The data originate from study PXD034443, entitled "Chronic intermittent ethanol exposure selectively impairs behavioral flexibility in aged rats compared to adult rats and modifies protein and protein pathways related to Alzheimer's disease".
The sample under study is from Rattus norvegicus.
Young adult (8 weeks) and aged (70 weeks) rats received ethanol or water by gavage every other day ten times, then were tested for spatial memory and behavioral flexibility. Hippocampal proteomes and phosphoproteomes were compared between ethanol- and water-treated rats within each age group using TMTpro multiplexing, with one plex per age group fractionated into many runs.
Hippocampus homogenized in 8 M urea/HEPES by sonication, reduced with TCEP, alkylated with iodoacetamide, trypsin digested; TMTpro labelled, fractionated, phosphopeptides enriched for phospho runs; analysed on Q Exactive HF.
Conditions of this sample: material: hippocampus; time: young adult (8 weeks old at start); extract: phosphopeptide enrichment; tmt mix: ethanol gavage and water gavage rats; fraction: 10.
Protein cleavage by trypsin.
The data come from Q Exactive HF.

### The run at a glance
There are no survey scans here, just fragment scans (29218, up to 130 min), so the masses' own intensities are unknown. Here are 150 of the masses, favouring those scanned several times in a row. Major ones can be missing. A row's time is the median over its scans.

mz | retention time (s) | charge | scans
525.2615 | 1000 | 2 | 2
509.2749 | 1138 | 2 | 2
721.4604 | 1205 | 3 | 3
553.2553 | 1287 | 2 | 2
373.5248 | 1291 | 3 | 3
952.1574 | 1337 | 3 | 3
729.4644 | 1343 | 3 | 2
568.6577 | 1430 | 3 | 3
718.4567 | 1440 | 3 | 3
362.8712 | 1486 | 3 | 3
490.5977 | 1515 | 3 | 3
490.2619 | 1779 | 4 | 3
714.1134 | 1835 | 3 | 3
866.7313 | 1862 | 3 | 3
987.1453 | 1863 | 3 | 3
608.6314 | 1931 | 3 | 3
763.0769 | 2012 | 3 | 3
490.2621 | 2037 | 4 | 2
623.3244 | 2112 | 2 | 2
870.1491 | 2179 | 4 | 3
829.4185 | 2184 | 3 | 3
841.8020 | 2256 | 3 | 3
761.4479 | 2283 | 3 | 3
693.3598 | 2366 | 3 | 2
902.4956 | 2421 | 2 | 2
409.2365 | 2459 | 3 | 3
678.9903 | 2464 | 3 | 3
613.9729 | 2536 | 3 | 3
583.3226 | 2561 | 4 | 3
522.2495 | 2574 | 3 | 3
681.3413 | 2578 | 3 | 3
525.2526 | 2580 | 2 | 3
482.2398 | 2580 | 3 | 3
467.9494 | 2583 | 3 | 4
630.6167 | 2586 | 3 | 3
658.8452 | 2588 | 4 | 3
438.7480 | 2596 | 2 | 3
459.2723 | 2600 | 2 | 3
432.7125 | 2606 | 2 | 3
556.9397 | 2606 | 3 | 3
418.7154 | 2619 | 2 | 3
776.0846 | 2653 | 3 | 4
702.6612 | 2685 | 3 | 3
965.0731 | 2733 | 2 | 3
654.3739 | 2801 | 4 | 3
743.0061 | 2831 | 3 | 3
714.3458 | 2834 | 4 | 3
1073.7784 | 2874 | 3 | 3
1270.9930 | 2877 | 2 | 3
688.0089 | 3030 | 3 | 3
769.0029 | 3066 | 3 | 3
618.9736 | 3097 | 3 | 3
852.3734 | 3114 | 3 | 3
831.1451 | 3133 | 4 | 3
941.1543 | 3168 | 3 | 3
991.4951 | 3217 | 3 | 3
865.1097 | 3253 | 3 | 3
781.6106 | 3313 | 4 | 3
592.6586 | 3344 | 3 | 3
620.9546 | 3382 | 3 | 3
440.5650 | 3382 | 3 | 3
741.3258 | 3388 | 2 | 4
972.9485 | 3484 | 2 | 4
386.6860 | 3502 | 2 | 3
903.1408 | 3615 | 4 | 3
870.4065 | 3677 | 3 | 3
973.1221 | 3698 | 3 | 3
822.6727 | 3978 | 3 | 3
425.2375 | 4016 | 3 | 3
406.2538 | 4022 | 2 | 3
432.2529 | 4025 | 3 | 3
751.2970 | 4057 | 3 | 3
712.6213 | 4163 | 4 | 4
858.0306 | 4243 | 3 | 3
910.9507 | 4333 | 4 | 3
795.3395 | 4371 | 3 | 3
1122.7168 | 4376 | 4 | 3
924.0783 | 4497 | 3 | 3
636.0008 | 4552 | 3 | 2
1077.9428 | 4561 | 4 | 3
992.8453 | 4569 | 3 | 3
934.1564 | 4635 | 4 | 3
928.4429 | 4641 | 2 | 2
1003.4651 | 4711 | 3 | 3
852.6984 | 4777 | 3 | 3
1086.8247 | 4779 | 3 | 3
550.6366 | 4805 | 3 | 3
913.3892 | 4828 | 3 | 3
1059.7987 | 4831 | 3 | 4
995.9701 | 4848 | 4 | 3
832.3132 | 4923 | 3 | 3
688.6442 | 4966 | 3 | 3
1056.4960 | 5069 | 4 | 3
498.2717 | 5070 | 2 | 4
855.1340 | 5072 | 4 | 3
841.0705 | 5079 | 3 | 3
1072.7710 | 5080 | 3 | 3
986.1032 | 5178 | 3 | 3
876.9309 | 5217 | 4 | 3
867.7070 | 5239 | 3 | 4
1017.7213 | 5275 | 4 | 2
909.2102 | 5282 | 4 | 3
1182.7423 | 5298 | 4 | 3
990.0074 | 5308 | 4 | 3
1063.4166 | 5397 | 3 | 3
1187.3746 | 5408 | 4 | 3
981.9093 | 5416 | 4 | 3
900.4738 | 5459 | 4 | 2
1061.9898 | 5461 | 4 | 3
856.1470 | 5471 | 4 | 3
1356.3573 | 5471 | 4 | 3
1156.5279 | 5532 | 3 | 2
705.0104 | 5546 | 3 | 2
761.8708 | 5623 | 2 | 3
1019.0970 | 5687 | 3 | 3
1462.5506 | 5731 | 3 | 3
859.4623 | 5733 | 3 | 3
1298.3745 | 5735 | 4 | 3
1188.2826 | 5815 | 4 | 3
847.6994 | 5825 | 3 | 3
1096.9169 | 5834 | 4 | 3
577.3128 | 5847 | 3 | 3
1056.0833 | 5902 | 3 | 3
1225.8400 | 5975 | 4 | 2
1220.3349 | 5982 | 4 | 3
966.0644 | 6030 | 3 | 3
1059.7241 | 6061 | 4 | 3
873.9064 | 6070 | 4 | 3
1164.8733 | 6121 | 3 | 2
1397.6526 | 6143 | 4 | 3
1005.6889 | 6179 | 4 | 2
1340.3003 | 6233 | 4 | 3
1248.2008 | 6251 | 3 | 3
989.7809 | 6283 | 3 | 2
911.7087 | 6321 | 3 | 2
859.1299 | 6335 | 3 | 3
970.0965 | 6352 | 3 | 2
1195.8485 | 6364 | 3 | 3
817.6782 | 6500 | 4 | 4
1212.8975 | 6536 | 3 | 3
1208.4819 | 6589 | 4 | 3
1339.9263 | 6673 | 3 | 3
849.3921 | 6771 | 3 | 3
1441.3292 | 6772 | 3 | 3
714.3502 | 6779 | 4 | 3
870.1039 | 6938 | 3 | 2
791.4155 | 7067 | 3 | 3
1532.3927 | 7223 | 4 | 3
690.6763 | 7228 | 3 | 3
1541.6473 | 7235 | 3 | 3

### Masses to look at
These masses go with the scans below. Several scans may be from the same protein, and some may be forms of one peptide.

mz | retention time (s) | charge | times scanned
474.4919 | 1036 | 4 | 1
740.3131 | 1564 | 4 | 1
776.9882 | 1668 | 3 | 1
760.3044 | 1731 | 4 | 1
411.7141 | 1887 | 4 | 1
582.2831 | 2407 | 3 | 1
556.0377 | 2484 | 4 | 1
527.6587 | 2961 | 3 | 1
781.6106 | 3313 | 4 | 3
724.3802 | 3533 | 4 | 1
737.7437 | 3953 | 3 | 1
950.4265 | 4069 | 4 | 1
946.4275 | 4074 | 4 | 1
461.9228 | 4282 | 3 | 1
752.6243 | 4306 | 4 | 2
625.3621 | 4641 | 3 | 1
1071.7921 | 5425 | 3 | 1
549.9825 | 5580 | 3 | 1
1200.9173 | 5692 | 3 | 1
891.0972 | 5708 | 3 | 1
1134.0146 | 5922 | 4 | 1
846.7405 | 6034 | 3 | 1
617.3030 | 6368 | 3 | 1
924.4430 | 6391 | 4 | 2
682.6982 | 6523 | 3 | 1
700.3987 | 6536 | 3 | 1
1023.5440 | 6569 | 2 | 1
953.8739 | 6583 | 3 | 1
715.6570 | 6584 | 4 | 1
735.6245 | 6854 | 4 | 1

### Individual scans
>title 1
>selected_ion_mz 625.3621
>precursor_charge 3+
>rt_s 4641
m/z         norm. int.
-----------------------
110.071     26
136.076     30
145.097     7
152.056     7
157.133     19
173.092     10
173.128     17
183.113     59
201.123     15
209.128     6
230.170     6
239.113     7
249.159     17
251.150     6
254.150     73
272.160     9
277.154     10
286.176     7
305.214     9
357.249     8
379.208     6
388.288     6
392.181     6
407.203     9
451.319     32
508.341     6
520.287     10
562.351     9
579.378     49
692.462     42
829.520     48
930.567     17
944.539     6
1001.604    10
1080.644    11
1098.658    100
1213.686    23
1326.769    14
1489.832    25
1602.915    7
Proposed peptide: VTAIYIDPATHLQK[+304.2071] - confident
Protein: Fatty acid synthase (Fasn, P12785)
Fragment ions: [(451.319, "y(1)"), (579.378, "y(2)"), (692.462, "y(3)"), (829.520, "y(4)"), (930.567, "y(5)"), (1001.604, "y(6)"), (1098.658, "y(7)"), (1213.686, "y(8)"), (1326.769, "y(9)"), (1489.832, "y(10)"), (1602.915, "y(11)"), (201.123, "b(2)"), (272.160, "b(3)"), (562.351, "y(2)-17"), (1080.644, "y(7)-18"), (183.113, "b(2)-18"), (254.150, "b(3)-18"), (173.128, "a(2)"), (145.097, "internal TA-28"), (173.092, "internal TA"), (239.113, "internal TH"), (249.159, "internal IY-28"), (251.150, "internal HL"), (277.154, "internal IY"), (286.176, "internal TAI"), (379.208, "internal HLQ"), (392.181, "internal YID"), (407.203, "internal PATH"), (520.287, "internal PATHL"), (110.071, "immonium H"), (136.076, "immonium Y"), (305.214, "cleaved tag")]

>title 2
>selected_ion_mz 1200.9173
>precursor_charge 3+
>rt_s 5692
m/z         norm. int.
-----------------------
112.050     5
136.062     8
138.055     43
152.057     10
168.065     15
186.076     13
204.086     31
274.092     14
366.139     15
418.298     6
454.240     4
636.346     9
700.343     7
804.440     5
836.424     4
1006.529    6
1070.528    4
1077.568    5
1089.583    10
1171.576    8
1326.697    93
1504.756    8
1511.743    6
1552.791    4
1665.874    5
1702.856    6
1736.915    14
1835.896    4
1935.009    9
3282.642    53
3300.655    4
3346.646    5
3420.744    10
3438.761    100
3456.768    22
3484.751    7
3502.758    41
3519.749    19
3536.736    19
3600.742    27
Proposed peptide: [+304.2071]-LGAEEERPGT[+79.9663]PELAPTPMQAAAVAEPM[+15.9949]PSPR - fairly confident
Protein: SH3 and multiple ankyrin repeat domains protein 3 (Shank3, Q9JLU4)
Fragment ions: [(700.343, "y(6)"), (1070.528, "y(10)"), (418.298, "b(1)"), (804.440, "b(5)"), (1089.583, "b(7)"), (636.346, "y(6)-64"), (836.424, "y(8)-64"), (1006.529, "y(10)-64"), (1077.568, "y(11)-64"), (1504.756, "y(15)-64"), (1702.856, "y(17)-64"), (1326.697, "b(10)-98"), (1552.791, "b(12)-98"), (1665.874, "b(13)-98"), (1736.915, "b(14)-98"), (1935.009, "b(16)-98"), (3600.742, "p")]

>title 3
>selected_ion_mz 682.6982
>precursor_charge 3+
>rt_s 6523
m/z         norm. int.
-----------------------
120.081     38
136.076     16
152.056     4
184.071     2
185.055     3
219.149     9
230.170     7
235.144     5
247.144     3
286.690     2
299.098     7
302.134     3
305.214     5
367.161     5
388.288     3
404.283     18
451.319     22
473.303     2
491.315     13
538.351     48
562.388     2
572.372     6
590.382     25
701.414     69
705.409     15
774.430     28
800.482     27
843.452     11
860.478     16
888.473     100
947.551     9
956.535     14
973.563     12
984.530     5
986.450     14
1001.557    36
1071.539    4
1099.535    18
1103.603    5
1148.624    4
Proposed peptide: [+304.2071]-VSVDS[+79.9663]NLFVYSK[+304.2071] - confident
Protein: Dmx-like 2 (Dmxl2, F1M3W5)
Fragment ions: [(451.319, "y(1)"), (538.351, "y(2)"), (701.414, "y(3)"), (800.482, "y(4)"), (947.551, "y(5)"), (404.283, "b(1)"), (491.315, "b(2)"), (590.382, "b(3)"), (705.409, "b(4)"), (986.450, "b(6)"), (1099.535, "b(7)"), (473.303, "b(2)-18"), (572.372, "b(3)-18"), (774.430, "b(5)-98"), (888.473, "b(6)-98"), (1001.557, "b(7)-98"), (1148.624, "b(8)-98"), (562.388, "a(3)"), (1071.539, "a(7)"), (219.149, "internal FV-28"), (247.144, "internal FV"), (302.134, "internal SVD"), (120.081, "immonium F"), (136.076, "immonium Y"), (305.214, "cleaved tag")]

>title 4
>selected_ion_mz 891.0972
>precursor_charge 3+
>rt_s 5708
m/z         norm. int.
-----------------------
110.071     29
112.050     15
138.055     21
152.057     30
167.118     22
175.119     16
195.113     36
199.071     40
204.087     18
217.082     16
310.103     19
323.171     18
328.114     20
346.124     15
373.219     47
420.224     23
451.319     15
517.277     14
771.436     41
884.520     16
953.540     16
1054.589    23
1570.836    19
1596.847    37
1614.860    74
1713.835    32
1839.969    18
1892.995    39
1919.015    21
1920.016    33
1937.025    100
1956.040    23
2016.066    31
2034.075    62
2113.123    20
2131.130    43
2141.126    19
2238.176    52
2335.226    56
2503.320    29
Proposed peptide: [+42.0106]-SSEPPPPPQPPTHQTS[+79.9663]IGLLDTPR - fairly confident
Protein: Calcium-regulated heat stable protein 1 (Carhsp1, Q9WU49)
Fragment ions: [(175.119, "y(1)"), (373.219, "y(3)"), (771.436, "y(7)"), (884.520, "y(8)"), (217.082, "b(2)"), (346.124, "b(3)"), (953.540, "y(9)-98"), (1054.589, "y(10)-98"), (1614.860, "y(15)-98"), (1839.969, "y(17)-98"), (1937.025, "y(18)-98"), (2034.075, "y(19)-98"), (2131.130, "y(20)-98"), (199.071, "b(2)-18"), (328.114, "b(3)-18"), (167.118, "internal PP-28"), (195.113, "internal PP"), (323.171, "internal PPQ"), (420.224, "internal PPPQ"), (517.277, "internal PPPPQ"), (110.071, "immonium H")]

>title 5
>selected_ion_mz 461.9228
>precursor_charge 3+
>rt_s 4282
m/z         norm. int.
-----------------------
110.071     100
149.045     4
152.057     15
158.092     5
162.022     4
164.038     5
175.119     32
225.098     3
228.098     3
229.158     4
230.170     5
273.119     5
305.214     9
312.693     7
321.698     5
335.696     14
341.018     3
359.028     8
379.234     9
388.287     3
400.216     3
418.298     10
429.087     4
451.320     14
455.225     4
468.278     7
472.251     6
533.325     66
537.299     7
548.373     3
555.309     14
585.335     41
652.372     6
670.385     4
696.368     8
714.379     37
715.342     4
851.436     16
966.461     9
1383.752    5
Proposed peptide: [+304.2071]-LDHELS[-18.0106]LDR - fairly confident
Protein: Dmx-like 2 (Dmxl2, F1M3W5)
Fragment ions: [(175.119, "y(1)"), (472.251, "y(4)"), (585.335, "y(5)"), (714.379, "y(6)"), (851.436, "y(7)"), (966.461, "y(8)"), (418.298, "b(1)"), (533.325, "b(2)"), (670.385, "b(3)"), (335.696, "b(3)^2"), (400.216, "b(4)^2"), (158.092, "y(1)-17"), (273.119, "y(2)-17"), (455.225, "y(4)-17"), (696.368, "y(6)-18"), (652.372, "b(3)-18"), (1383.752, "p"), (110.071, "immonium H"), (305.214, "cleaved tag")]

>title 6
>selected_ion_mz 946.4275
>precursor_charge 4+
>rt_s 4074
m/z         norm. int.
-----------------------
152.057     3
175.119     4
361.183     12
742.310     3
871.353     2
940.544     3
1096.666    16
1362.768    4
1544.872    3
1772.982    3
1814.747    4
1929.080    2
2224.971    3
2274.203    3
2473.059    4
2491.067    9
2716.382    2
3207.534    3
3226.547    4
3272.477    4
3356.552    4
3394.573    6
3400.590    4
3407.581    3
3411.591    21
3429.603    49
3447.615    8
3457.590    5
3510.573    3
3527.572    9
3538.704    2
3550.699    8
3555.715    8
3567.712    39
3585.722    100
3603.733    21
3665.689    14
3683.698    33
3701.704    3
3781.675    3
Proposed peptide: [+304.2071]-MK[+304.2071]LDHELS[+79.9663]LDRESEAGTGSS[+79.9663]EHEDGER - doubtful / [+304.2071]-MK[+304.2071]LDHELS[+79.9663]LDRESEAGTGS[+79.9663]SEHEDGER - doubtful / [+304.2071]-MK[+304.2071]LDHELS[+79.9663]LDRESEAGT[+79.9663]GSSEHEDGER - doubtful / [+304.2071]-MK[+304.2071]LDHELS[+79.9663]LDRES[+79.9663]EAGTGSSEHEDGER - doubtful
Localization is not certain.
Protein: Dmx-like 2 (Dmxl2, F1M3W5)
Fragment ions, taking the likeliest candidate: [(175.119, "y(1)"), (361.183, "y(3)"), (742.310, "y(6)"), (871.353, "y(7)"), (1096.666, "b(4)"), (1362.768, "b(6)"), (1814.747, "y(17)-98"), (1544.872, "b(8)-98"), (1772.982, "b(10)-98"), (1929.080, "b(11)-98"), (2274.203, "b(14)-98"), (3510.573, "b(26)-98")]

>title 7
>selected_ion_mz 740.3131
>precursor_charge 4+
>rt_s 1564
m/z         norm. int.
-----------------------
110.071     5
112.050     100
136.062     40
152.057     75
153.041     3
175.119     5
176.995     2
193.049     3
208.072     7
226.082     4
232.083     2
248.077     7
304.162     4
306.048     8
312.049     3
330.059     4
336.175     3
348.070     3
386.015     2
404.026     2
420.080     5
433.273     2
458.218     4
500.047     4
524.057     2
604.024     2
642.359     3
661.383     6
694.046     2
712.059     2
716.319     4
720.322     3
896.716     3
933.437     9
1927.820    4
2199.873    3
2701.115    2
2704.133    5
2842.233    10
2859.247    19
Proposed peptide: [+304.2071]-QLDHES[+79.9663]DDADREDDERSQEER - leaning / [+304.2071]-QLDHESDDADREDDERS[+79.9663]QEER - doubtful
Localization is not certain.
Protein: Dmx-like 2 (Dmxl2, F1M3W5)
Fragment ions, taking the likeliest candidate: [(175.119, "y(1)"), (304.162, "y(2)"), (933.437, "y(7)"), (433.273, "b(1)"), (661.383, "b(3)"), (458.218, "y(7)-18^2"), (2199.873, "y(18)-98"), (1927.820, "b(14)-98"), (110.071, "immonium H")]

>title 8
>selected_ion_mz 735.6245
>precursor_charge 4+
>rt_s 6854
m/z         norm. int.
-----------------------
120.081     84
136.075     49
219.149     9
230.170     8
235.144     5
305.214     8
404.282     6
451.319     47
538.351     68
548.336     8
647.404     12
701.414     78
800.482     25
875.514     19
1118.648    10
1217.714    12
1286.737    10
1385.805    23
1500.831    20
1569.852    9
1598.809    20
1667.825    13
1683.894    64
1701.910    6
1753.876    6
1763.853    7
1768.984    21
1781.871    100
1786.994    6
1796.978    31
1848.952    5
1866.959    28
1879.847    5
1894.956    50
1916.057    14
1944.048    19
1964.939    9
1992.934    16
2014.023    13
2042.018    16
Relative to scan 3, the neutral mass is about 893.40 Da heavier. Recurring here: that scan's b(1), y(1), y(2), y(3) and y(4). Shifted by that mass: that scan's b(4) to 1598.809 (b(12) here), b(6) to 1879.847 (b(14) here), b(7) to 1992.934 (b(15) here).
Proposed peptide: [+304.2071]-VGSVLDSRVS[+79.9663]VDS[+79.9663]NLFVYSK[+304.2071] - fairly confident
Protein: Dmx-like 2 (Dmxl2, F1M3W5)
Fragment ions: [(451.319, "y(1)"), (538.351, "y(2)"), (701.414, "y(3)"), (800.482, "y(4)"), (404.282, "b(1)"), (548.336, "b(3)"), (647.404, "b(4)"), (875.514, "b(6)"), (1118.648, "b(8)"), (1217.714, "b(9)"), (1598.809, "b(12)"), (1879.847, "b(14)"), (1992.934, "b(15)"), (1286.737, "b(10)-98"), (1385.805, "b(11)-98"), (1500.831, "b(12)-98"), (1667.825, "b(13)-98"), (1781.871, "b(14)-98"), (1894.956, "b(15)-98"), (2042.018, "b(16)-98"), (1964.939, "a(15)"), (120.081, "immonium F"), (136.075, "immonium Y"), (305.214, "cleaved tag")]

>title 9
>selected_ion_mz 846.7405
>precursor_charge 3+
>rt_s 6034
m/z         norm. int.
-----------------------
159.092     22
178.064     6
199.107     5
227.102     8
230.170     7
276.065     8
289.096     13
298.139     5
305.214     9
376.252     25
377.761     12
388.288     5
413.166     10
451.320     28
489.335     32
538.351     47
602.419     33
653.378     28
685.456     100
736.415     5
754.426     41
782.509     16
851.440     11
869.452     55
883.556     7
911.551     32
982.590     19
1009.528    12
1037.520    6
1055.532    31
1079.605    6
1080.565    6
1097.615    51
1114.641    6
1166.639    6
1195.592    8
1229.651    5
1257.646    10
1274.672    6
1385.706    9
Proposed peptide: [+304.2071]-ALLT[+79.9663]PEADC[+57.0215]QWDTDSK[+304.2071] - confident
Protein: Dmx-like 2 (Dmxl2, F1M3W5)
Fragment ions: [(451.320, "y(1)"), (538.351, "y(2)"), (653.378, "y(3)"), (754.426, "y(4)"), (869.452, "y(5)"), (1055.532, "y(6)"), (376.252, "b(1)"), (489.335, "b(2)"), (602.419, "b(3)"), (1009.528, "b(6)"), (1080.565, "b(7)"), (1195.592, "b(8)"), (736.415, "y(4)-18"), (851.440, "y(5)-18"), (1037.520, "y(6)-18"), (685.456, "b(4)-98"), (782.509, "b(5)-98"), (911.551, "b(6)-98"), (982.590, "b(7)-98"), (1097.615, "b(8)-98"), (1257.646, "b(9)-98"), (1385.706, "b(10)-98"), (199.107, "internal PE-28"), (227.102, "internal PE"), (276.065, "internal DC[+57.0215]"), (289.096, "internal C[+57.0215]Q"), (298.139, "internal PEA"), (413.166, "internal PEAD"), (159.092, "immonium W"), (305.214, "cleaved tag")]

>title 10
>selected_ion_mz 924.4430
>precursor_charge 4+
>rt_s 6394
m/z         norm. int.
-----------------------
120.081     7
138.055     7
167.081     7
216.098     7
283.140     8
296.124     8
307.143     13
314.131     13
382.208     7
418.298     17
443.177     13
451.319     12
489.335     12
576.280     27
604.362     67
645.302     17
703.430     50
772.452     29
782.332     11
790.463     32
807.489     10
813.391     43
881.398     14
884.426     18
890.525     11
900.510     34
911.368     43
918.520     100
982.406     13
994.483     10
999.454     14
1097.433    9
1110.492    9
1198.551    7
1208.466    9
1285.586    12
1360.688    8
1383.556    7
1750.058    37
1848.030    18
Proposed peptide: unidentified

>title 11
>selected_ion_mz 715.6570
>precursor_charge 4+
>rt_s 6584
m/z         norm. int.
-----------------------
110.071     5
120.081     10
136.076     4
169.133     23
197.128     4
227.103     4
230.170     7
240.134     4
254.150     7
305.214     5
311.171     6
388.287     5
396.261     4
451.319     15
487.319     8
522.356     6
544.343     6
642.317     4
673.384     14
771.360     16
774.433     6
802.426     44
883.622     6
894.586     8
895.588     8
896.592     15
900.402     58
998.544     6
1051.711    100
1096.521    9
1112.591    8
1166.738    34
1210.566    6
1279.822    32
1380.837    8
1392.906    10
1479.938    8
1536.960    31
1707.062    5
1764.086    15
Proposed peptide: [+304.2071]-S[+79.9663]LGEEPVGGLGSLLDPAK[+304.2071]K[+304.2071] - confident
Protein: SH3 and multiple ankyrin repeat domains protein 3 (Shank3, Q9JLU4)
Fragment ions: [(451.319, "y(1)"), (883.622, "y(2)"), (1051.711, "y(4)"), (1166.738, "y(5)"), (1279.822, "y(6)"), (1392.906, "y(7)"), (1479.938, "y(8)"), (1536.960, "y(9)"), (1707.062, "y(11)"), (1764.086, "y(12)"), (642.317, "b(3)"), (771.360, "b(4)"), (900.402, "b(5)"), (1096.521, "b(7)"), (1210.566, "b(9)"), (487.319, "b(2)-98"), (544.343, "b(3)-98"), (673.384, "b(4)-98"), (802.426, "b(5)-98"), (998.544, "b(7)-98"), (1112.591, "b(9)-98"), (169.133, "internal PV-28"), (197.128, "internal PV"), (227.103, "internal EP"), (254.150, "internal PVG"), (311.171, "internal PVGG"), (305.214, "cleaved tag")]

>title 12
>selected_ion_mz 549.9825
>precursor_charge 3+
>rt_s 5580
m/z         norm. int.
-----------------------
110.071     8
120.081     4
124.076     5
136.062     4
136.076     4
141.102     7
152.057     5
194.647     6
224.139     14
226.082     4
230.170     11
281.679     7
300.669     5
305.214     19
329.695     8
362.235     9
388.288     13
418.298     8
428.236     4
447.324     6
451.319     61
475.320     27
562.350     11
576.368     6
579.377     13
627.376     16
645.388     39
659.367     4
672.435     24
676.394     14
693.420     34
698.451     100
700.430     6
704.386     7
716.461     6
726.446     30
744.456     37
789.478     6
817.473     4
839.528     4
Proposed peptide: [+304.2071]-GLTS[+79.9663]VINQK[+304.2071] - confident
Protein: L-lactate dehydrogenase B chain (Ldhb, P42123)
Fragment ions: [(451.319, "y(1)"), (579.377, "y(2)"), (693.420, "y(3)"), (362.235, "b(1)"), (475.320, "b(2)"), (576.368, "b(3)"), (562.350, "y(2)-17"), (281.679, "y(2)-17^2"), (676.394, "y(3)-17"), (789.478, "y(4)-17"), (645.388, "b(4)-98"), (744.456, "b(5)-98"), (447.324, "a(2)"), (305.214, "cleaved tag")]

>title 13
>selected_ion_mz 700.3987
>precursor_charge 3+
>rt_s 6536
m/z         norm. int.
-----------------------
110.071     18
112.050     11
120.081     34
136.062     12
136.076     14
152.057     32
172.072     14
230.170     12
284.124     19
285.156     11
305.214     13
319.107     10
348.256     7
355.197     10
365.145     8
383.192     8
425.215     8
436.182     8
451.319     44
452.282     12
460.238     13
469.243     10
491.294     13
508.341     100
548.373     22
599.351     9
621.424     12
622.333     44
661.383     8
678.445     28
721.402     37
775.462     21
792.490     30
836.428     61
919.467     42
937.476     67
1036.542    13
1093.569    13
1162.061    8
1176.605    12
Proposed peptide: [+304.2071]-WMVDTVGTLNGLGK[+304.2071] - confident
Protein: Solute carrier family 7, member 14 (Slc7a14, D3ZSU3)
Fragment ions: [(451.319, "y(1)"), (508.341, "y(2)"), (621.424, "y(3)"), (678.445, "y(4)"), (792.490, "y(5)"), (491.294, "b(1)"), (622.333, "b(2)"), (721.402, "b(3)"), (836.428, "b(4)"), (937.476, "b(5)"), (1036.542, "b(6)"), (1093.569, "b(7)"), (775.462, "y(5)-17"), (919.467, "b(5)-18"), (1176.605, "b(8)-18"), (172.072, "internal NG"), (285.156, "internal LNG"), (305.214, "cleaved tag")]

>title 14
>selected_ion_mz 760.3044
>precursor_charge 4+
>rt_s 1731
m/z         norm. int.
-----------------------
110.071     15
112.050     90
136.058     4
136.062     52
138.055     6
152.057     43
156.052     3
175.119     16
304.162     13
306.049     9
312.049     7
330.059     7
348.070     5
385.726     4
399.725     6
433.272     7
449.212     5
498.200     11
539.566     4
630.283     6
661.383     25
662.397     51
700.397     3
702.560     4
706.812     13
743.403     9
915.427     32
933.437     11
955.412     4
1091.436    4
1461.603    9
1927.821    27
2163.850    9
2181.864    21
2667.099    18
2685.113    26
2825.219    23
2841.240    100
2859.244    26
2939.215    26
Proposed peptide: [+304.2071]-QLDHES[+79.9663]DDADREDDERS[+79.9663]QEER - fairly confident
Protein: Dmx-like 2 (Dmxl2, F1M3W5)
Fragment ions: [(175.119, "y(1)"), (304.162, "y(2)"), (433.272, "b(1)"), (661.383, "b(3)"), (399.725, "b(4)^2"), (630.283, "y(5)-98"), (915.427, "y(7)-98"), (498.200, "y(7)-18^2"), (706.812, "b(10)-98^2"), (1927.821, "b(14)-98"), (110.071, "immonium H")]

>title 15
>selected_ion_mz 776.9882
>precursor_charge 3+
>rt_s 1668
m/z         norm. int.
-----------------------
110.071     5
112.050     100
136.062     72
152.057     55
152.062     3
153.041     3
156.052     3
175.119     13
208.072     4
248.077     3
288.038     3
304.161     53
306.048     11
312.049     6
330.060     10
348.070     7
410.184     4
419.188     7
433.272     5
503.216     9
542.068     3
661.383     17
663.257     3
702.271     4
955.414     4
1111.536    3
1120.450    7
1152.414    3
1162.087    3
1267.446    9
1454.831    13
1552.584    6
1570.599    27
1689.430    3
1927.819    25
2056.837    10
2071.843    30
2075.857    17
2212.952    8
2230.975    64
Compared with scan 14, the neutral mass is about 709.25 Da lighter. The peaks in common include that scan's b(1), b(3), y(1) and y(2).
Proposed peptide: [+304.2071]-QLDHES[+79.9663]DDADREDDER - confident
Protein: Dmx-like 2 (Dmxl2, F1M3W5)
Fragment ions: [(175.119, "y(1)"), (304.161, "y(2)"), (419.188, "y(3)"), (663.257, "y(5)"), (410.184, "y(6)^2"), (503.216, "y(8)^2"), (1120.450, "y(9)"), (433.272, "b(1)"), (661.383, "b(3)"), (1570.599, "y(13)-98"), (1111.536, "b(7)-98"), (1927.819, "b(14)-98"), (110.071, "immonium H")]

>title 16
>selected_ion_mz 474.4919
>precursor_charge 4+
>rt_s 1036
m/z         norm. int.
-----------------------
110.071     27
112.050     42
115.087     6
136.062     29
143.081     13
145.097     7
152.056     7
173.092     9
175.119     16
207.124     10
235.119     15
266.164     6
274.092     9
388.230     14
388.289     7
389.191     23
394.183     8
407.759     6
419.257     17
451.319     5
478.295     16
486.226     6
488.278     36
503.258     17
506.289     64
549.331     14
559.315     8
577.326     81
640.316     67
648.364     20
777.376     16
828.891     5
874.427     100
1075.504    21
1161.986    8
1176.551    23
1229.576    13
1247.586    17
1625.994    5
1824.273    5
Proposed peptide: [+304.2071]-GGSAAATSNPHHDNVR - confident
Protein: Mitochondrial fission factor (Mff, A0A0G2K2M2)
Fragment ions: [(175.119, "y(1)"), (388.230, "y(3)"), (503.258, "y(4)"), (640.316, "y(5)"), (777.376, "y(6)"), (389.191, "y(6)^2"), (874.427, "y(7)"), (1075.504, "y(9)"), (1176.551, "y(10)"), (1247.586, "y(11)"), (419.257, "b(2)"), (506.289, "b(3)"), (577.326, "b(4)"), (648.364, "b(5)"), (486.226, "y(4)-17"), (1229.576, "y(11)-18"), (488.278, "b(3)-18"), (559.315, "b(4)-18"), (478.295, "a(3)"), (549.331, "a(4)"), (115.087, "internal AA-28"), (143.081, "internal AA"), (145.097, "internal AT-28"), (173.092, "internal AT"), (207.124, "internal PH-28"), (235.119, "internal PH"), (110.071, "immonium H")]

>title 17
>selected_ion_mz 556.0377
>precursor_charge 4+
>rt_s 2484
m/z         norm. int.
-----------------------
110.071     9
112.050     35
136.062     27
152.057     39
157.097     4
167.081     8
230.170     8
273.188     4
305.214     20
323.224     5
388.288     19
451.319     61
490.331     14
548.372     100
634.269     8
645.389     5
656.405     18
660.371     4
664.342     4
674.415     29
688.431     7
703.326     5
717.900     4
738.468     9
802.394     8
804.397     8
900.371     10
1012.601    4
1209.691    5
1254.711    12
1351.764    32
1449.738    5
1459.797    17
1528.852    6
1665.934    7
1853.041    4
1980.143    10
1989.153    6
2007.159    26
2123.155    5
Proposed peptide: no peptide assigned

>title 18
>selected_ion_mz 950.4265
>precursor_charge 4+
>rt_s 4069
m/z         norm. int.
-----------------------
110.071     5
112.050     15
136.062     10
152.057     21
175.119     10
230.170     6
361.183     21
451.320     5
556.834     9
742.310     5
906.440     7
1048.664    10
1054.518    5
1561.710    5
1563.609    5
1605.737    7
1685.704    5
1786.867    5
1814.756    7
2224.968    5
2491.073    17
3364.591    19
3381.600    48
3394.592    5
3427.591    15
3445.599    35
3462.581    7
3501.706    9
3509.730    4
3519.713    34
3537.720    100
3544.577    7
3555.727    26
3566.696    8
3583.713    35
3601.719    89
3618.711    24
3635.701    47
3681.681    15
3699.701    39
Proposed peptide: [+304.2071]-M[+15.9949]K[+304.2071]LDHELS[+79.9663]LDRESEAGTGSS[+79.9663]EHEDGER - doubtful / [+304.2071]-M[+15.9949]K[+304.2071]LDHELS[+79.9663]LDRESEAGTGS[+79.9663]SEHEDGER - doubtful / [+304.2071]-M[+15.9949]K[+304.2071]LDHELS[+79.9663]LDRES[+79.9663]EAGTGSSEHEDGER - doubtful
Localization is not certain.
Protein: Dmx-like 2 (Dmxl2, F1M3W5), if the peptide is right
Fragment ions, taking the likeliest candidate: [(175.119, "y(1)"), (361.183, "y(3)"), (742.310, "y(6)"), (556.834, "b(4)^2"), (1814.756, "y(17)-98"), (1048.664, "b(4)-64"), (110.071, "immonium H")]

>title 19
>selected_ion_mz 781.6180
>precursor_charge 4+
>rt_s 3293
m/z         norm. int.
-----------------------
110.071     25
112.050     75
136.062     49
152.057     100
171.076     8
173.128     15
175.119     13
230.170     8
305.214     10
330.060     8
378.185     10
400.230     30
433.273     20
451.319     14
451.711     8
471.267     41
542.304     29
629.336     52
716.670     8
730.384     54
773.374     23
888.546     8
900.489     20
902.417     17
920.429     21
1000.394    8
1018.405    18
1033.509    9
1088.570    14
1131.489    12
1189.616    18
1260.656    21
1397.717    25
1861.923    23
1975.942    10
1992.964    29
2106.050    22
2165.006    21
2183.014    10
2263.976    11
Proposed peptide: [+304.2071]-QSS[+79.9663]DSELMAQQHHATSTGLTSAAGPAR - tentative / [+304.2071]-QS[+79.9663]SDSELMAQQHHATSTGLTSAAGPAR - tentative / [+304.2071]-QSSDS[+79.9663]ELMAQQHHATSTGLTSAAGPAR - doubtful
Localization is not certain.
Protein: SH3 and multiple ankyrin repeat domains protein 3 (Shank3, Q9JLU4)
Fragment ions, taking the likeliest candidate: [(175.119, "y(1)"), (400.230, "y(4)"), (471.267, "y(5)"), (542.304, "y(6)"), (629.336, "y(7)"), (730.384, "y(8)"), (900.489, "y(10)"), (1088.570, "y(12)"), (1189.616, "y(13)"), (1260.656, "y(14)"), (1397.717, "y(15)"), (1861.923, "y(19)"), (1992.964, "y(20)"), (2106.050, "y(21)"), (433.273, "b(1)"), (1018.405, "b(6)"), (1131.489, "b(7)"), (1975.942, "y(20)-17"), (920.429, "b(6)-98"), (1000.394, "b(6)-18"), (1033.509, "b(7)-98"), (2183.014, "b(18)-98"), (2263.976, "b(18)-17"), (110.071, "immonium H"), (305.214, "cleaved tag")]

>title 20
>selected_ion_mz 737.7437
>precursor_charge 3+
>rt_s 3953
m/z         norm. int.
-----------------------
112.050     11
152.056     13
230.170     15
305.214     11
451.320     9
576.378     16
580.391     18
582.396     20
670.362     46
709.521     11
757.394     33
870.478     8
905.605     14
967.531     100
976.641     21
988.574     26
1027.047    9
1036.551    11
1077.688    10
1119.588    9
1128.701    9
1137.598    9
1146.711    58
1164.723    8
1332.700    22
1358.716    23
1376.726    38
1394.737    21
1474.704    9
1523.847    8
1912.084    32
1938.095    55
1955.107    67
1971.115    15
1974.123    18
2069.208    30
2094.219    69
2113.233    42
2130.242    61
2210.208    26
Proposed peptide: [+304.2071]-K[+304.2071]PAATS[+79.9663]PLSPVANGGR - confident
Protein: Pleckstrin homology-like domain, family B, member 1 (Phldb1, A0ABK0LXJ5)
Fragment ions: [(670.362, "y(7)"), (757.394, "y(8)"), (870.478, "y(9)"), (967.531, "y(10)"), (1474.704, "y(15)"), (905.605, "b(3)"), (976.641, "b(4)"), (1077.688, "b(5)"), (1036.551, "y(11)-98"), (1137.598, "y(12)-98"), (1376.726, "y(15)-98"), (1146.711, "b(6)-98"), (1523.847, "b(9)-18"), (709.521, "a(1)"), (305.214, "cleaved tag")]

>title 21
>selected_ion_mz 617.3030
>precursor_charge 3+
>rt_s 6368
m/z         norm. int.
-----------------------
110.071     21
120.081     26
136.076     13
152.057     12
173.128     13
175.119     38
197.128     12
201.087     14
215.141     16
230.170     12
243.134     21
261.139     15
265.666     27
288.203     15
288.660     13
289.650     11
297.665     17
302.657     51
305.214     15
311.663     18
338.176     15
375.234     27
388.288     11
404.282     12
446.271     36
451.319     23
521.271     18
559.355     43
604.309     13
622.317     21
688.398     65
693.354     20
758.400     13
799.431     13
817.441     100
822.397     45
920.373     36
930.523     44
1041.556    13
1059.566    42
Proposed peptide: [+304.2071]-S[+79.9663]M[+15.9949]TAELEELASIR - fairly confident
Protein: SH3 and multiple ankyrin repeat domains protein 3 (Shank3, Q9JLU4)
Fragment ions: [(175.119, "y(1)"), (288.203, "y(2)"), (375.234, "y(3)"), (446.271, "y(4)"), (559.355, "y(5)"), (688.398, "y(6)"), (817.441, "y(7)"), (930.523, "y(8)"), (1059.566, "y(9)"), (920.373, "b(5)"), (799.431, "y(7)-18"), (1041.556, "y(9)-18"), (521.271, "b(2)-98"), (622.317, "b(3)-98"), (693.354, "b(4)-98"), (822.397, "b(5)-98"), (201.087, "internal AE"), (215.141, "internal EL-28"), (243.134, "internal EL"), (305.214, "cleaved tag")]

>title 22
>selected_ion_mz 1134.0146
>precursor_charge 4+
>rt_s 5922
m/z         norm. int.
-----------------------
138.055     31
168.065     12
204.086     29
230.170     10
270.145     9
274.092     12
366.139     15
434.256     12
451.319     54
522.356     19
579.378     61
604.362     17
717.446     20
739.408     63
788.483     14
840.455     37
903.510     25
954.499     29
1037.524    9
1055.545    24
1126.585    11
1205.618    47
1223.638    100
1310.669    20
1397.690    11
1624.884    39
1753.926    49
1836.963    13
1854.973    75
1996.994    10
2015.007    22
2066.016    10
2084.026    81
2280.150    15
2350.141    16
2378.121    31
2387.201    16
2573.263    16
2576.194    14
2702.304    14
Proposed peptide: [+304.2071]-EGILADC[+57.0215]EK[+304.2071]ETC[+57.0215]S[+79.9663]PVS[+79.9663]EGEEFSSPATNTC[+57.0215]GAK[+304.2071] - leaning / [+304.2071]-EGILADC[+57.0215]EK[+304.2071]ETC[+57.0215]S[+79.9663]PVSEGEEFS[+79.9663]SPATNTC[+57.0215]GAK[+304.2071] - doubtful / [+304.2071]-EGILADC[+57.0215]EK[+304.2071]ETC[+57.0215]S[+79.9663]PVSEGEEFSS[+79.9663]PATNTC[+57.0215]GAK[+304.2071] - doubtful
Localization is not certain.
Protein: Solute carrier family 7, member 14 (Slc7a14, D3ZSU3)
Fragment ions, taking the likeliest candidate: [(451.319, "y(1)"), (522.356, "y(2)"), (579.378, "y(3)"), (739.408, "y(4)"), (840.455, "y(5)"), (954.499, "y(6)"), (1055.545, "y(7)"), (1126.585, "y(8)"), (1223.638, "y(9)"), (1310.669, "y(10)"), (1397.690, "y(11)"), (434.256, "b(1)"), (604.362, "b(3)"), (717.446, "b(4)"), (788.483, "b(5)"), (903.510, "b(6)"), (1624.884, "b(9)"), (1753.926, "b(10)"), (1854.973, "b(11)"), (2015.007, "b(12)"), (2378.121, "b(15)"), (1205.618, "y(9)-18"), (1836.963, "b(11)-18"), (1996.994, "b(12)-18"), (2084.026, "b(13)-98"), (2280.150, "b(15)-98"), (2576.194, "b(17)-98"), (2350.141, "a(15)"), (270.145, "internal PAT")]

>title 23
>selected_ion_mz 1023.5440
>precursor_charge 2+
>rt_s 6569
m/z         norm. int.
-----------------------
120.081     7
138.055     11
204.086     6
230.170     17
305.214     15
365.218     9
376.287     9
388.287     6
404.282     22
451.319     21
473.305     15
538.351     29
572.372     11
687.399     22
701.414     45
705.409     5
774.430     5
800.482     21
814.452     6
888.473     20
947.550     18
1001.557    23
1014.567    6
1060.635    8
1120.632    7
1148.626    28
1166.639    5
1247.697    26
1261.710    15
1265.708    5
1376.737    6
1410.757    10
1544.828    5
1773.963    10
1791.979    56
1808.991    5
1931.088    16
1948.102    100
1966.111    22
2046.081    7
The same neutral mass as scan 3, at another charge. A modification may sit on another residue here, which would move the fragments between the two sites. Shared peaks include scan 3's b(1), y(1), y(2), y(3), y(4) and y(5).
Proposed peptide: [+304.2071]-VS[+79.9663]VDSNLFVYSK[+304.2071] - confident
Protein: Dmx-like 2 (Dmxl2, F1M3W5)
Fragment ions: [(451.319, "y(1)"), (538.351, "y(2)"), (701.414, "y(3)"), (800.482, "y(4)"), (947.550, "y(5)"), (1060.635, "y(6)"), (1261.710, "y(8)"), (1376.737, "y(9)"), (404.282, "b(1)"), (1544.828, "y(11)-98"), (473.305, "b(2)-98"), (572.372, "b(3)-98"), (687.399, "b(4)-98"), (774.430, "b(5)-98"), (888.473, "b(6)-98"), (1001.557, "b(7)-98"), (1148.626, "b(8)-98"), (1247.697, "b(9)-98"), (1410.757, "b(10)-98"), (376.287, "a(1)"), (2046.081, "p"), (120.081, "immonium F"), (305.214, "cleaved tag")]

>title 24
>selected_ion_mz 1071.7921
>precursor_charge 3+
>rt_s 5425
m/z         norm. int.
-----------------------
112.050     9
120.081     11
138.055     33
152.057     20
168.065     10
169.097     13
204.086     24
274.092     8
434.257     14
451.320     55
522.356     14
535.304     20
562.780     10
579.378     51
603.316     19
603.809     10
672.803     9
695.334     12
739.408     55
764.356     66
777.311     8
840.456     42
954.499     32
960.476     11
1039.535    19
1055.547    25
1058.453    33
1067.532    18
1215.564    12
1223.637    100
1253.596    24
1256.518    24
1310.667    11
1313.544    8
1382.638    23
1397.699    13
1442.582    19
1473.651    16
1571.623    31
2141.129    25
Proposed peptide: [+304.2071]-ETC[+57.0215]S[+79.9663]PVS[+79.9663]EGEEFSSPATNTC[+57.0215]GAK[+304.2071] - confident
Protein: Solute carrier family 7, member 14 (Slc7a14, D3ZSU3)
Fragment ions: [(451.320, "y(1)"), (522.356, "y(2)"), (579.378, "y(3)"), (739.408, "y(4)"), (840.456, "y(5)"), (954.499, "y(6)"), (1055.547, "y(7)"), (1223.637, "y(9)"), (1310.667, "y(10)"), (1397.699, "y(11)"), (434.257, "b(1)"), (535.304, "b(2)"), (695.334, "b(3)"), (1058.453, "b(6)"), (603.316, "y(9)-18^2"), (603.809, "y(9)-17^2"), (764.356, "b(4)-98"), (960.476, "b(6)-98"), (1256.518, "b(8)-98"), (1313.544, "b(9)-98"), (1442.582, "b(10)-98"), (1571.623, "b(11)-98"), (169.097, "internal PA"), (120.081, "immonium F")]

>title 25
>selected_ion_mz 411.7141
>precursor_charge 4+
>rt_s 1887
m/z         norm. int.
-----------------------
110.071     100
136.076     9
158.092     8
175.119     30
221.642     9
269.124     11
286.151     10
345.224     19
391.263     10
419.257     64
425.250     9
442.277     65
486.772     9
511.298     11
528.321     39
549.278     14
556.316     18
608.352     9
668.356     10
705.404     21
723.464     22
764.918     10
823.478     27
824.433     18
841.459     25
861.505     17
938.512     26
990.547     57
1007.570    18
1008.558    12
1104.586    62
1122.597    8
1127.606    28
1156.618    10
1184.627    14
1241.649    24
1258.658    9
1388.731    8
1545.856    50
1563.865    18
Proposed peptide: [+304.2071]-GGHERPPS[+79.9663]PGLR - confident
Protein: Pleckstrin homology-like domain, family B, member 1 (Phldb1, A0ABK0LXJ5)
Fragment ions: [(175.119, "y(1)"), (345.224, "y(3)"), (442.277, "y(4)"), (221.642, "y(4)^2"), (419.257, "b(2)"), (556.316, "b(3)"), (841.459, "b(5)"), (938.512, "b(6)"), (158.092, "y(1)-17"), (425.250, "y(4)-17"), (511.298, "y(5)-98"), (608.352, "y(6)-98"), (705.404, "y(7)-98"), (861.505, "y(8)-98"), (990.547, "y(9)-98"), (1127.606, "y(10)-98"), (1184.627, "y(11)-98"), (824.433, "b(5)-17"), (1104.586, "b(8)-98"), (1258.658, "b(10)-98"), (391.263, "a(2)"), (528.321, "a(3)"), (286.151, "internal ER"), (110.071, "immonium H")]

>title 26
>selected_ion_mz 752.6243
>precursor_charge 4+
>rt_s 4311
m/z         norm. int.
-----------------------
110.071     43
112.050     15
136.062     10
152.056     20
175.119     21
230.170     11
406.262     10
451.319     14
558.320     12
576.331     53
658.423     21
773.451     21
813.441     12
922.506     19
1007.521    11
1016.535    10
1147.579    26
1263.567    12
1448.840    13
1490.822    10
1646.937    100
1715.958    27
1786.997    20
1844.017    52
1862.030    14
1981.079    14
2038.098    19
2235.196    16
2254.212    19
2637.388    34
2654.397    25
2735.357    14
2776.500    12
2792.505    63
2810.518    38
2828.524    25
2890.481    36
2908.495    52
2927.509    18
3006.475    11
Proposed peptide: [+304.2071]-TST[+79.9663]PTGHGAS[+79.9663]PTK[+304.2071]QDDLVISAR - tentative / [+304.2071]-TS[+79.9663]TPTGHGAS[+79.9663]PTK[+304.2071]QDDLVISAR - doubtful
Localization is not certain.
Protein: Diacylglycerol lipase-alpha (Dagla, Q5YLM1)
Fragment ions, taking the likeliest candidate: [(175.119, "y(1)"), (658.423, "y(6)"), (773.451, "y(7)"), (1016.535, "y(9)"), (1448.840, "y(10)"), (1646.937, "y(12)"), (406.262, "b(1)"), (1715.958, "y(13)-98"), (1786.997, "y(14)-98"), (1844.017, "y(15)-98"), (922.506, "y(15)-98^2"), (1981.079, "y(16)-98"), (2038.098, "y(17)-98"), (576.331, "b(3)-98"), (1263.567, "b(10)-98"), (110.071, "immonium H")]

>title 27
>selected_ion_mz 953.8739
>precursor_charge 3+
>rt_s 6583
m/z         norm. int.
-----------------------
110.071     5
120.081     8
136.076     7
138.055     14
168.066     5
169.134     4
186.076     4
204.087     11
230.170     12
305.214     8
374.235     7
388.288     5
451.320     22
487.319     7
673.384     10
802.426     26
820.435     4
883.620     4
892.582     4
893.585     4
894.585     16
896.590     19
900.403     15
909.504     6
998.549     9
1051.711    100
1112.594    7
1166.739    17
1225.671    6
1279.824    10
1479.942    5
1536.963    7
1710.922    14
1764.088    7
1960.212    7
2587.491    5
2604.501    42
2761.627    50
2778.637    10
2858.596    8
The same neutral mass as scan 11, in a different charge state and at about the same time. Recurring here: that scan's y(1), y(2), y(4), y(5), y(6), y(8), y(9) and y(12).
Proposed peptide: [+304.2071]-S[+79.9663]LGEEPVGGLGSLLDPAK[+304.2071]K[+304.2071] - confident
Protein: SH3 and multiple ankyrin repeat domains protein 3 (Shank3, Q9JLU4)
Fragment ions: [(451.320, "y(1)"), (883.620, "y(2)"), (1051.711, "y(4)"), (1166.739, "y(5)"), (1279.824, "y(6)"), (1479.942, "y(8)"), (1536.963, "y(9)"), (1764.088, "y(12)"), (1960.212, "y(14)"), (900.403, "b(5)"), (487.319, "b(2)-98"), (673.384, "b(4)-98"), (802.426, "b(5)-98"), (998.549, "b(7)-98"), (1112.594, "b(9)-98"), (1225.671, "b(10)-98"), (1710.922, "b(15)-98"), (305.214, "cleaved tag")]

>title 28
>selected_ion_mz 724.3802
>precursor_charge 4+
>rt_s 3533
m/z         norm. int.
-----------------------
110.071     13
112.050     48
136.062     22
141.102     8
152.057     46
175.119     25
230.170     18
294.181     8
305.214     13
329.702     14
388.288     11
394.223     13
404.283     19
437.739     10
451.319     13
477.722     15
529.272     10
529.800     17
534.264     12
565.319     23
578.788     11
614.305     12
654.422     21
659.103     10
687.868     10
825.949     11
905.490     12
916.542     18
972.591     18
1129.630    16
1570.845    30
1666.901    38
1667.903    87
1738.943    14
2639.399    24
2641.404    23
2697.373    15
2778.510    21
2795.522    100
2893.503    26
Proposed peptide: [+304.2071]-RQS[+79.9663]ESIAAPPVASEDIDK[+304.2071]HR - confident
Protein: Dmx-like 2 (Dmxl2, F1M3W5)
Fragment ions: [(175.119, "y(1)"), (972.591, "y(5)"), (687.868, "y(9)^2"), (1570.845, "y(11)"), (1667.903, "y(12)"), (1738.943, "y(13)"), (905.490, "y(14)^2"), (578.788, "b(7)^2"), (614.305, "b(8)^2"), (825.949, "y(12)-17^2"), (329.702, "b(3)-98^2"), (394.223, "b(4)-98^2"), (437.739, "b(5)-98^2"), (477.722, "b(5)-18^2"), (534.264, "b(6)-18^2"), (529.800, "b(7)-98^2"), (1129.630, "b(8)-98"), (565.319, "b(8)-98^2"), (294.181, "internal PPV"), (110.071, "immonium H"), (305.214, "cleaved tag")]

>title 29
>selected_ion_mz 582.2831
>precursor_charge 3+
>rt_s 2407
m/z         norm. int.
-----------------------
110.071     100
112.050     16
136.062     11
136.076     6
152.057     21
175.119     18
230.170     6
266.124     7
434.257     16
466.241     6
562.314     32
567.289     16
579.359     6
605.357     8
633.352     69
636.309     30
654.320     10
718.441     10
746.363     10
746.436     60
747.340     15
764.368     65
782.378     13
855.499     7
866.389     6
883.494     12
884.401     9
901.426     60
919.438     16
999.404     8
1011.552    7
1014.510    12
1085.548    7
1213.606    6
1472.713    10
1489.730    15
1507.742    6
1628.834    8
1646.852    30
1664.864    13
Proposed peptide: [+304.2071]-EQALHQS[+79.9663]TYQR - confident
Protein: Solute carrier family 7, member 14 (Slc7a14, D3ZSU3)
Fragment ions: [(175.119, "y(1)"), (466.241, "y(3)"), (567.289, "y(4)"), (999.404, "y(7)"), (434.257, "b(1)"), (562.314, "b(2)"), (633.352, "b(3)"), (746.436, "b(4)"), (883.494, "b(5)"), (1011.552, "b(6)"), (636.309, "y(5)-98"), (764.368, "y(6)-98"), (901.426, "y(7)-98"), (1014.510, "y(8)-98"), (1085.548, "y(9)-98"), (1213.606, "y(10)-98"), (605.357, "a(3)"), (718.441, "a(4)"), (855.499, "a(5)"), (266.124, "internal HQ"), (110.071, "immonium H"), (136.076, "immonium Y")]

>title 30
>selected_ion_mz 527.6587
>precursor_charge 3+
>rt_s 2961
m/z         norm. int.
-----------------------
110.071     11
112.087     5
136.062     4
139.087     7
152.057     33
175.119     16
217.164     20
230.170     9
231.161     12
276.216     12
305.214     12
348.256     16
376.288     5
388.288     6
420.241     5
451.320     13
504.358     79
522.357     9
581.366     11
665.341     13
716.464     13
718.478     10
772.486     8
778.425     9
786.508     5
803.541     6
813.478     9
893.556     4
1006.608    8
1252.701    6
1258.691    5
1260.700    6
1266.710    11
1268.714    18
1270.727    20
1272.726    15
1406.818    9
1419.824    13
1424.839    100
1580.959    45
Proposed peptide: [+304.2071]-DSSALPVK[+304.2071]R - fairly confident
Protein: Dmx-like 2 (Dmxl2, F1M3W5)
Fragment ions: [(175.119, "y(1)"), (803.541, "y(4)"), (581.366, "y(8)^2"), (420.241, "b(1)"), (665.341, "b(4)"), (778.425, "b(5)"), (786.508, "y(4)-17"), (1580.959, "p"), (112.087, "immonium R-17"), (305.214, "cleaved tag")]

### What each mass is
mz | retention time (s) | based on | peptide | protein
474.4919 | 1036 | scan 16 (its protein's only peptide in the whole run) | [+304.2071]-GGSAAATSNPHHDNVR | Mff (rests on one peptide)
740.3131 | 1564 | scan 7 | [+304.2071]-QLDHES[+79.9663]DDADREDDERSQEER (site uncertain) | Dmxl2
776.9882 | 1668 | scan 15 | [+304.2071]-QLDHES[+79.9663]DDADREDDER | Dmxl2
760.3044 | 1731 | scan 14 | [+304.2071]-QLDHES[+79.9663]DDADREDDERS[+79.9663]QEER | Dmxl2
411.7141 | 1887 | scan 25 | [+304.2071]-GGHERPPS[+79.9663]PGLR | Phldb1
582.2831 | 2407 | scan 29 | [+304.2071]-EQALHQS[+79.9663]TYQR | Slc7a14
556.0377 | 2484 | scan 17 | unlabelled | -
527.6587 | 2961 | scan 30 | [+304.2071]-DSSALPVK[+304.2071]R | Dmxl2
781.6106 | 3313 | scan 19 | [+304.2071]-QSS[+79.9663]DSELMAQQHHATSTGLTSAAGPAR (site uncertain) | Shank3
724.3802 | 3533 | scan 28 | [+304.2071]-RQS[+79.9663]ESIAAPPVASEDIDK[+304.2071]HR | Dmxl2
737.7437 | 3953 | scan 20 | [+304.2071]-K[+304.2071]PAATS[+79.9663]PLSPVANGGR | Phldb1
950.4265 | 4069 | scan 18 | [+304.2071]-M[+15.9949]K[+304.2071]LDHELS[+79.9663]LDRESEAGTGSS[+79.9663]EHEDGER (only a guess) | Dmxl2, if the peptide is right
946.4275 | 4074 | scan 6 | [+304.2071]-MK[+304.2071]LDHELS[+79.9663]LDRESEAGTGSS[+79.9663]EHEDGER (site uncertain) | Dmxl2
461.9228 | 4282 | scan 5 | [+304.2071]-LDHELS[-18.0106]LDR | Dmxl2
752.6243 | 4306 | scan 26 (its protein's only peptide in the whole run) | [+304.2071]-TST[+79.9663]PTGHGAS[+79.9663]PTK[+304.2071]QDDLVISAR (site uncertain) | Dagla (rests on one peptide)
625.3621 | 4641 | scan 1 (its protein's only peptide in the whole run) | VTAIYIDPATHLQK[+304.2071] | Fasn (rests on one peptide)
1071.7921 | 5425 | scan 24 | [+304.2071]-ETC[+57.0215]S[+79.9663]PVS[+79.9663]EGEEFSSPATNTC[+57.0215]GAK[+304.2071] | Slc7a14
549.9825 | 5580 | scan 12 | [+304.2071]-GLTS[+79.9663]VINQK[+304.2071] | Ldhb
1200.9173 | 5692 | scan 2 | [+304.2071]-LGAEEERPGT[+79.9663]PELAPTPMQAAAVAEPM[+15.9949]PSPR | Shank3
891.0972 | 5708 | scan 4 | [+42.0106]-SSEPPPPPQPPTHQTS[+79.9663]IGLLDTPR | Carhsp1
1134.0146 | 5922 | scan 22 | [+304.2071]-EGILADC[+57.0215]EK[+304.2071]ETC[+57.0215]S[+79.9663]PVS[+79.9663]EGEEFSSPATNTC[+57.0215]GAK[+304.2071] (site uncertain) | Slc7a14
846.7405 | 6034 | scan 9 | [+304.2071]-ALLT[+79.9663]PEADC[+57.0215]QWDTDSK[+304.2071] | Dmxl2
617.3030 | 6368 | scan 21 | [+304.2071]-S[+79.9663]M[+15.9949]TAELEELASIR | Shank3
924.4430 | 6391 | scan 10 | unlabelled | -
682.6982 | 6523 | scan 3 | [+304.2071]-VSVDS[+79.9663]NLFVYSK[+304.2071] | Dmxl2
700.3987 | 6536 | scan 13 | [+304.2071]-WMVDTVGTLNGLGK[+304.2071] | Slc7a14
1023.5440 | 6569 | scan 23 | [+304.2071]-VS[+79.9663]VDSNLFVYSK[+304.2071] | Dmxl2
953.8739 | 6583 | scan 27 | [+304.2071]-S[+79.9663]LGEEPVGGLGSLLDPAK[+304.2071]K[+304.2071] | Shank3
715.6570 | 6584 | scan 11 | [+304.2071]-S[+79.9663]LGEEPVGGLGSLLDPAK[+304.2071]K[+304.2071] | Shank3
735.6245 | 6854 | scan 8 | [+304.2071]-VGSVLDSRVS[+79.9663]VDS[+79.9663]NLFVYSK[+304.2071] | Dmxl2

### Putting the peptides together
- Scans 2, 11, 19, 21 and 27: 4 peptides of SH3 and multiple ankyrin repeat domains protein 3 (Shank3, Q9JLU4). These scans cover residues 694-706, 1226-1256, 1437-1463 and 1511-1529 of its 1740 residues.
- Scans 3, 5, 6, 7, 8, 9, 14, 15, 23, 28 and 30: 9 peptides of Dmx-like 2 (Dmxl2, F1M3W5). These scans cover residues 418-438, 444-470, 673-688, 1133-1152, 2395-2414 and 2604-2612 of its 3056 residues. Scan 18 may belong here too.
- Scans 13, 22, 24 and 29: 4 peptides of Solute carrier family 7, member 14 (Slc7a14, D3ZSU3). These scans cover residues 169-182, 453-484 and 685-695 of its 771 residues.
- Scans 20 and 25: 2 peptides of Pleckstrin homology-like domain, family B, member 1 (Phldb1, A0ABK0LXJ5). These scans cover residues 330-345 and 433-444 of its 1548 residues.